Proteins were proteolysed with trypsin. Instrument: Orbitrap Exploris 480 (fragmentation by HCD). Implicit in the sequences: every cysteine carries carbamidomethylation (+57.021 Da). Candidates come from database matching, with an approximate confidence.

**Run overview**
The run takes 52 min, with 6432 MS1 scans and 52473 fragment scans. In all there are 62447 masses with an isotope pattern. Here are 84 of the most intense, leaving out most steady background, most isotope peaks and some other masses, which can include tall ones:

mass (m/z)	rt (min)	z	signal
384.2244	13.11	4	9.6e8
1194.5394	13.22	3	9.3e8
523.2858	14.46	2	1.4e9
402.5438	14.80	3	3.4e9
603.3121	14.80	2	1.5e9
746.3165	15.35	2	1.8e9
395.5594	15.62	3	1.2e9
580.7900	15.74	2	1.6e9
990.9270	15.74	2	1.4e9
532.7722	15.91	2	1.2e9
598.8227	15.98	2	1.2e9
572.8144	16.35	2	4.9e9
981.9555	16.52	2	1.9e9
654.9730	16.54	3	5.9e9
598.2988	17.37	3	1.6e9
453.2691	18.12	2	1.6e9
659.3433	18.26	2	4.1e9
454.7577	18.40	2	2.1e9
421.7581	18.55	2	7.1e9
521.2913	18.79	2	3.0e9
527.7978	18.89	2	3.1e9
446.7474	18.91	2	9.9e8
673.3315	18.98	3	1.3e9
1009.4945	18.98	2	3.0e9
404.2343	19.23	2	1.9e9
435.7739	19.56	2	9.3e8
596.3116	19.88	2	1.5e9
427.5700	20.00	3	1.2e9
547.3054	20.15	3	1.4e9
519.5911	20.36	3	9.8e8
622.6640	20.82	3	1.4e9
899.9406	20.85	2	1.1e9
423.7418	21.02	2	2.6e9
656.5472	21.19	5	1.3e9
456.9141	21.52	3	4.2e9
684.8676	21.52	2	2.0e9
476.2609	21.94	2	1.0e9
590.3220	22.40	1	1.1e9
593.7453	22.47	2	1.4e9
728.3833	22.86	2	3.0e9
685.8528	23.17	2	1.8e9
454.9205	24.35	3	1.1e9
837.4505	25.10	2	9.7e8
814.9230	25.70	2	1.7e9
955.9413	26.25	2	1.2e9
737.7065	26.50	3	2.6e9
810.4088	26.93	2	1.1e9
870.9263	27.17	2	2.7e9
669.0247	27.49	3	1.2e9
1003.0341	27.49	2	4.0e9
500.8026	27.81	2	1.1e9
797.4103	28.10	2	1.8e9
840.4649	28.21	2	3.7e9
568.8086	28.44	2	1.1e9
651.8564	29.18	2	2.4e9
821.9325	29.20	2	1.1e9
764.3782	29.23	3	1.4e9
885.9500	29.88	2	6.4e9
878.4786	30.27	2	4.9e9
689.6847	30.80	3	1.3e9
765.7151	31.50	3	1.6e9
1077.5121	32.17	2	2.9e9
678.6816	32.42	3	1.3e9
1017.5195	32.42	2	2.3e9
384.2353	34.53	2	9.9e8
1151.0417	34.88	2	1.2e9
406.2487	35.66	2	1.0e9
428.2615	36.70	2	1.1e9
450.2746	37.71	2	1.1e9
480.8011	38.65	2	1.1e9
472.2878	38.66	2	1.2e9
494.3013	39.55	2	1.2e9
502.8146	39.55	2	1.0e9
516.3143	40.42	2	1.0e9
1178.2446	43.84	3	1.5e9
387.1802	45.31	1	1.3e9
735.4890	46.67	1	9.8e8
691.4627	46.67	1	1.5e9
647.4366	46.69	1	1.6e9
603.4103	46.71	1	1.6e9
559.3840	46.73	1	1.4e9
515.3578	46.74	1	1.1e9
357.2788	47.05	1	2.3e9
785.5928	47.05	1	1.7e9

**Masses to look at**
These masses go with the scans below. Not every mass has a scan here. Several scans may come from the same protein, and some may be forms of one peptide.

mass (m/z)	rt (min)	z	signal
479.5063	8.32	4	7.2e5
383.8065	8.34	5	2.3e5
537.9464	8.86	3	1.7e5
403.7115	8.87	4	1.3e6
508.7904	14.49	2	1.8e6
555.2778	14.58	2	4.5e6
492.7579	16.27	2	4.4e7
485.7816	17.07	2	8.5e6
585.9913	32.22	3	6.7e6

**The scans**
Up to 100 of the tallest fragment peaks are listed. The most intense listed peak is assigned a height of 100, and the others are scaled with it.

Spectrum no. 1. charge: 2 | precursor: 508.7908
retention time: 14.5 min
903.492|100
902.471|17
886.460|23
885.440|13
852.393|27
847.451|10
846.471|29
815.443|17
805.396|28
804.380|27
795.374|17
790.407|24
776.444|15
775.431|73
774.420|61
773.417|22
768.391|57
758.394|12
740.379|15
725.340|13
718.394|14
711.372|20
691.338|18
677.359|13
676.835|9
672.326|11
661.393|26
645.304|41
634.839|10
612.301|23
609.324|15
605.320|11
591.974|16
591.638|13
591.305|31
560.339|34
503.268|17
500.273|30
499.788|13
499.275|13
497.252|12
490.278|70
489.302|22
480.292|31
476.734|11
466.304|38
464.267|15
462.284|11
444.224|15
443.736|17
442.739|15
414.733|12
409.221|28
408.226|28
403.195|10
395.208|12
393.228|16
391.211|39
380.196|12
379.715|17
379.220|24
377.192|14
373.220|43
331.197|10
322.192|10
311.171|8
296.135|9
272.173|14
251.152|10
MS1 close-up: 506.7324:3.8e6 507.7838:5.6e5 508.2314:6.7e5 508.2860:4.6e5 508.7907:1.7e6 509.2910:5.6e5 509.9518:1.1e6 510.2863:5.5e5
Sequence: LGANTASLAAK
Estimated confidence: 0.99
Other contenders: none in contention
Fragment matches: {"322.192": "y7-H2O(2+)", "331.197": "y7(2+)", "379.220": "y8-H2O(2+)", "414.733": "y9-H2O(2+)", "443.736": "y10-NH3(2+)", "489.302": "y5", "499.788": "p-H2O(2+)", "500.273": "p-NH3(2+)", "560.339": "y6", "661.393": "y7", "711.372": "b8-NH3", "758.394": "y8-NH3", "775.431": "y8", "846.471": "y9", "886.460": "y10-NH3", "903.492": "y10"}

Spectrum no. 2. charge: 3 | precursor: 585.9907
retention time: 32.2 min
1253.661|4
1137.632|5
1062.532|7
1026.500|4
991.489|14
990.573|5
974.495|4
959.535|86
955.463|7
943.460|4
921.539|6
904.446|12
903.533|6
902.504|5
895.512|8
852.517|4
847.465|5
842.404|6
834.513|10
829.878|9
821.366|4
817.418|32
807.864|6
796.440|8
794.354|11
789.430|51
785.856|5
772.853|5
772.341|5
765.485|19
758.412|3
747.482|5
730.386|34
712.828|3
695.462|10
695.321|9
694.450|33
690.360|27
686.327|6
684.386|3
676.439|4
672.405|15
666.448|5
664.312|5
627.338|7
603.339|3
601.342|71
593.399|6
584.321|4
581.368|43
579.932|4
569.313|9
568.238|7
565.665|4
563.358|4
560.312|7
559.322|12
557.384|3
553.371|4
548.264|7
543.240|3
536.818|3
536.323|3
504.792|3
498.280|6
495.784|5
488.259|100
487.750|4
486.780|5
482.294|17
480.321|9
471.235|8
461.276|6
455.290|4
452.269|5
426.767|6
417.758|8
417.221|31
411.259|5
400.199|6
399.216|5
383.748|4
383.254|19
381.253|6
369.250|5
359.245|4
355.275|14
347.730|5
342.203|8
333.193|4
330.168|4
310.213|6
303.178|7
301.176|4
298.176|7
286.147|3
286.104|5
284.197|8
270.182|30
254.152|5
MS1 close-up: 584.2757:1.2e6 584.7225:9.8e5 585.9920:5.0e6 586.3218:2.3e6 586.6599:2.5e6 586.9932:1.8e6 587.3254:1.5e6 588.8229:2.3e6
Sequence: TPVLAVLASSSEIANQR
Estimated confidence: 0.99
Other contenders: none in contention
Fragment matches: {"270.182": "a3", "284.197": "VLA internal", "286.147": "y2-NH3", "298.176": "b3", "301.176": "y5(2+)", "303.178": "y2", "310.213": "PVL internal", "330.168": "SEI internal", "381.253": "PVLA internal", "400.199": "y3-NH3", "411.259": "b4", "417.221": "y3", "471.235": "y4-NH3", "480.321": "PVLAV internal", "482.294": "b5", "488.259": "y4", "553.371": "a6", "563.358": "b6-H2O", "581.368": "b6", "584.321": "y5-NH3", "593.399": "PVLAVL internal", "601.342": "y5", "676.439": "b7-H2O", "694.450": "b7", "730.386": "y6", "747.482": "b8-H2O", "765.485": "b8", "817.418": "y7", "834.513": "b9-H2O", "852.517": "b9", "904.446": "y8", "921.539": "b10-H2O", "991.489": "y9", "1062.532": "y10", "1137.632": "b12-H2O"}

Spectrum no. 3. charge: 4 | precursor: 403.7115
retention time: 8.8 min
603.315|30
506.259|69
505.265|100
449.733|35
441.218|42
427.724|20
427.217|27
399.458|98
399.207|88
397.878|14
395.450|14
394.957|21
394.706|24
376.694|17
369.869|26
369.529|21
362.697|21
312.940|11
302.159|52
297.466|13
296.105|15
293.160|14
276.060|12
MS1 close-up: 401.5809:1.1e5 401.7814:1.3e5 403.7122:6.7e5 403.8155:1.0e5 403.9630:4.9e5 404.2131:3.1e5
Sequence: RREFYEKPTTER
Estimated confidence: 0.90
Other contenders: none in contention
Fragment matches: {"302.159": "y5(2+)", "369.529": "b8(3+)", "376.694": "b5(2+)", "399.207": "p-H2O(4+)", "399.458": "p-NH3(4+)", "441.218": "b6(2+)", "505.265": "b7(2+)", "506.259": "y4", "603.315": "y5"}

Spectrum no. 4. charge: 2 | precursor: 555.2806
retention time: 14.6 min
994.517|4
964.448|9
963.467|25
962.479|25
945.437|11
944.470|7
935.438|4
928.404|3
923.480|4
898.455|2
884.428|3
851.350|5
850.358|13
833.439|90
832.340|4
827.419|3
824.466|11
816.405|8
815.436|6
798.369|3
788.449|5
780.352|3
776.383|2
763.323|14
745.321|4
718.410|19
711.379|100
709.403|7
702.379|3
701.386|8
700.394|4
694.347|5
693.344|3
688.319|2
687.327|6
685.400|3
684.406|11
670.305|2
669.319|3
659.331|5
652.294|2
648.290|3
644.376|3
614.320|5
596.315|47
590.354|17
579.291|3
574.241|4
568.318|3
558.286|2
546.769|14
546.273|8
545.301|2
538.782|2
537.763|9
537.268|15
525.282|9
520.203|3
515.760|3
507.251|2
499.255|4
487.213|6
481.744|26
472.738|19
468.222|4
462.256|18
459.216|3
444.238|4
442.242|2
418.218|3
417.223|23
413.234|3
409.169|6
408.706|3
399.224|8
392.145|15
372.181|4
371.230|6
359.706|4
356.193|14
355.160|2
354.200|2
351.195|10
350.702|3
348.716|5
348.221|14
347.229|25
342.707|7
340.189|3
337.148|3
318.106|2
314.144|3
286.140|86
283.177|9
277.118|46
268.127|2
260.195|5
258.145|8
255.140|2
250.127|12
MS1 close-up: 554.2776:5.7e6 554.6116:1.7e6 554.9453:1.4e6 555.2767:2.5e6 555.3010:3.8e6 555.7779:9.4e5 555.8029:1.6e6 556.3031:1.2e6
Sequence: no reliable match

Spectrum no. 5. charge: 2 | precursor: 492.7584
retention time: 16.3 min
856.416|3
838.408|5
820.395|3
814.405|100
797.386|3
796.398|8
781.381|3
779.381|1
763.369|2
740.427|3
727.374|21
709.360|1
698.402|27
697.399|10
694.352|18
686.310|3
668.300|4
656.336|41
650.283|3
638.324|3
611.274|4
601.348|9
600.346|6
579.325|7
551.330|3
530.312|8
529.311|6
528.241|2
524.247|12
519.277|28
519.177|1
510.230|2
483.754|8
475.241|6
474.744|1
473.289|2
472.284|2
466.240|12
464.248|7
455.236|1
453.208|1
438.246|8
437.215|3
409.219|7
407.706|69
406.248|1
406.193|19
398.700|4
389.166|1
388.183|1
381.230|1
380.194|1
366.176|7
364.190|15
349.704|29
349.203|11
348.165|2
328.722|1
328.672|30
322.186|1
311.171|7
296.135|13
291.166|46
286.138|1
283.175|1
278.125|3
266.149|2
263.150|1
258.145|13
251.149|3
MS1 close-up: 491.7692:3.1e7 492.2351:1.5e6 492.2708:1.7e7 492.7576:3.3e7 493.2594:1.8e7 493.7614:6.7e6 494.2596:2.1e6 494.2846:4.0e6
Sequence: unknown
Some peaks fit a peptide that may have been co-isolated: GDLPAGPVTR (2+, m/z 491.77): b3 286.138, y4 472.284, y5 529.311, y6 600.346, y7 697.399

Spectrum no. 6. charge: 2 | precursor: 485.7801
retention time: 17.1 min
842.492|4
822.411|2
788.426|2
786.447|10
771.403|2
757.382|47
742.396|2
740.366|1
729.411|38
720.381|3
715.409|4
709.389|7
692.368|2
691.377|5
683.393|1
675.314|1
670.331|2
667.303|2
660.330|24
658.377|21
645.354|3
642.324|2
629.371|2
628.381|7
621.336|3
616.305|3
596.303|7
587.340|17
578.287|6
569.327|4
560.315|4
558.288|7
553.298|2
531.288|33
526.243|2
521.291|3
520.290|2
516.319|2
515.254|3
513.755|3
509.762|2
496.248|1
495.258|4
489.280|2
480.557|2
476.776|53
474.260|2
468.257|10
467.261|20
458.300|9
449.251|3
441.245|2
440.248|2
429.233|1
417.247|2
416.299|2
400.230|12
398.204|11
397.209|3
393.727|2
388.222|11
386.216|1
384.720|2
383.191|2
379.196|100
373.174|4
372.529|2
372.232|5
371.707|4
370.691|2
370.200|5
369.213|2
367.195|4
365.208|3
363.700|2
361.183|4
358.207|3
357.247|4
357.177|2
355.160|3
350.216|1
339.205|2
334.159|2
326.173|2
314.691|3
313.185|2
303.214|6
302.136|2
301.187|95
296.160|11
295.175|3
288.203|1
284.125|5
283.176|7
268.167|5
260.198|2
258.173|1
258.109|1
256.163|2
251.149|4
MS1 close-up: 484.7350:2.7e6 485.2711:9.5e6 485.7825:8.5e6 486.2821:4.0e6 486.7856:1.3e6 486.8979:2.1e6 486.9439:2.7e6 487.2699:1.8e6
Sequence: QLAAETLPK
Estimated confidence: 0.99
Other contenders: none in contention
Fragment matches: {"256.163": "LAA internal", "295.175": "b3-H2O", "296.160": "b3-NH3", "313.185": "b3", "357.247": "y3", "365.208": "y7(2+)", "367.195": "b4-NH3", "458.300": "y4", "476.776": "p-H2O(2+)", "495.258": "b5-H2O", "569.327": "y5-H2O", "587.340": "y5", "596.303": "b6-H2O", "658.377": "y6", "709.389": "b7-H2O", "729.411": "y7", "842.492": "y8"}

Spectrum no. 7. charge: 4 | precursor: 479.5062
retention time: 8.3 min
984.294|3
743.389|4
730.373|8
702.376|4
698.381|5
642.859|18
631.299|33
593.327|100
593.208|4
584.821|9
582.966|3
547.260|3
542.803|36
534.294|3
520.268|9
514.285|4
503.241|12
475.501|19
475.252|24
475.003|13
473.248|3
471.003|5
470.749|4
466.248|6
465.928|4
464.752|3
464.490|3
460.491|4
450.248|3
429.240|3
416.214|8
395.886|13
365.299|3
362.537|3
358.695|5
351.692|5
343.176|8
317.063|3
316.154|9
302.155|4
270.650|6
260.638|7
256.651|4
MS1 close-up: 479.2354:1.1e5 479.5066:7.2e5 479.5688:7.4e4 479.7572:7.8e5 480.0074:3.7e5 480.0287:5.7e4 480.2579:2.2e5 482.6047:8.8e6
Sequence: SRVCQVTGKRPVSGNNR
Estimated confidence: 0.99
Other contenders: none in contention
Fragment matches: {"316.154": "b5(2+)", "395.886": "y11(3+)", "416.214": "b7(2+)", "450.248": "y8(2+)", "475.003": "p-H2O(4+)", "475.252": "p-NH3(4+)", "475.501": "p-NH3(4+)+i", "503.241": "b4", "514.285": "y9(2+)", "534.294": "y10-NH3(2+)", "542.803": "y10(2+)", "547.260": "y5", "584.821": "y11-NH3(2+)", "593.327": "y11(2+)", "631.299": "b5", "642.859": "y12(2+)", "698.381": "y13-NH3(2+)", "702.376": "a6", "730.373": "b6", "743.389": "y7"}

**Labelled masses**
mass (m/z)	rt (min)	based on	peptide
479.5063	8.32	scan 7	SRVCQVTGKRPVSGNNR
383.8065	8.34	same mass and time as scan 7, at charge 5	SRVCQVTGKRPVSGNNR
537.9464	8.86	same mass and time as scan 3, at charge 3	RREFYEKPTTER
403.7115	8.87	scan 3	RREFYEKPTTER
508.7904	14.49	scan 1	LGANTASLAAK
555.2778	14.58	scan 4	no label
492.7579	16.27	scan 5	no label
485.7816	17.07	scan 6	QLAAETLPK
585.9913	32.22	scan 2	TPVLAVLASSSEIANQR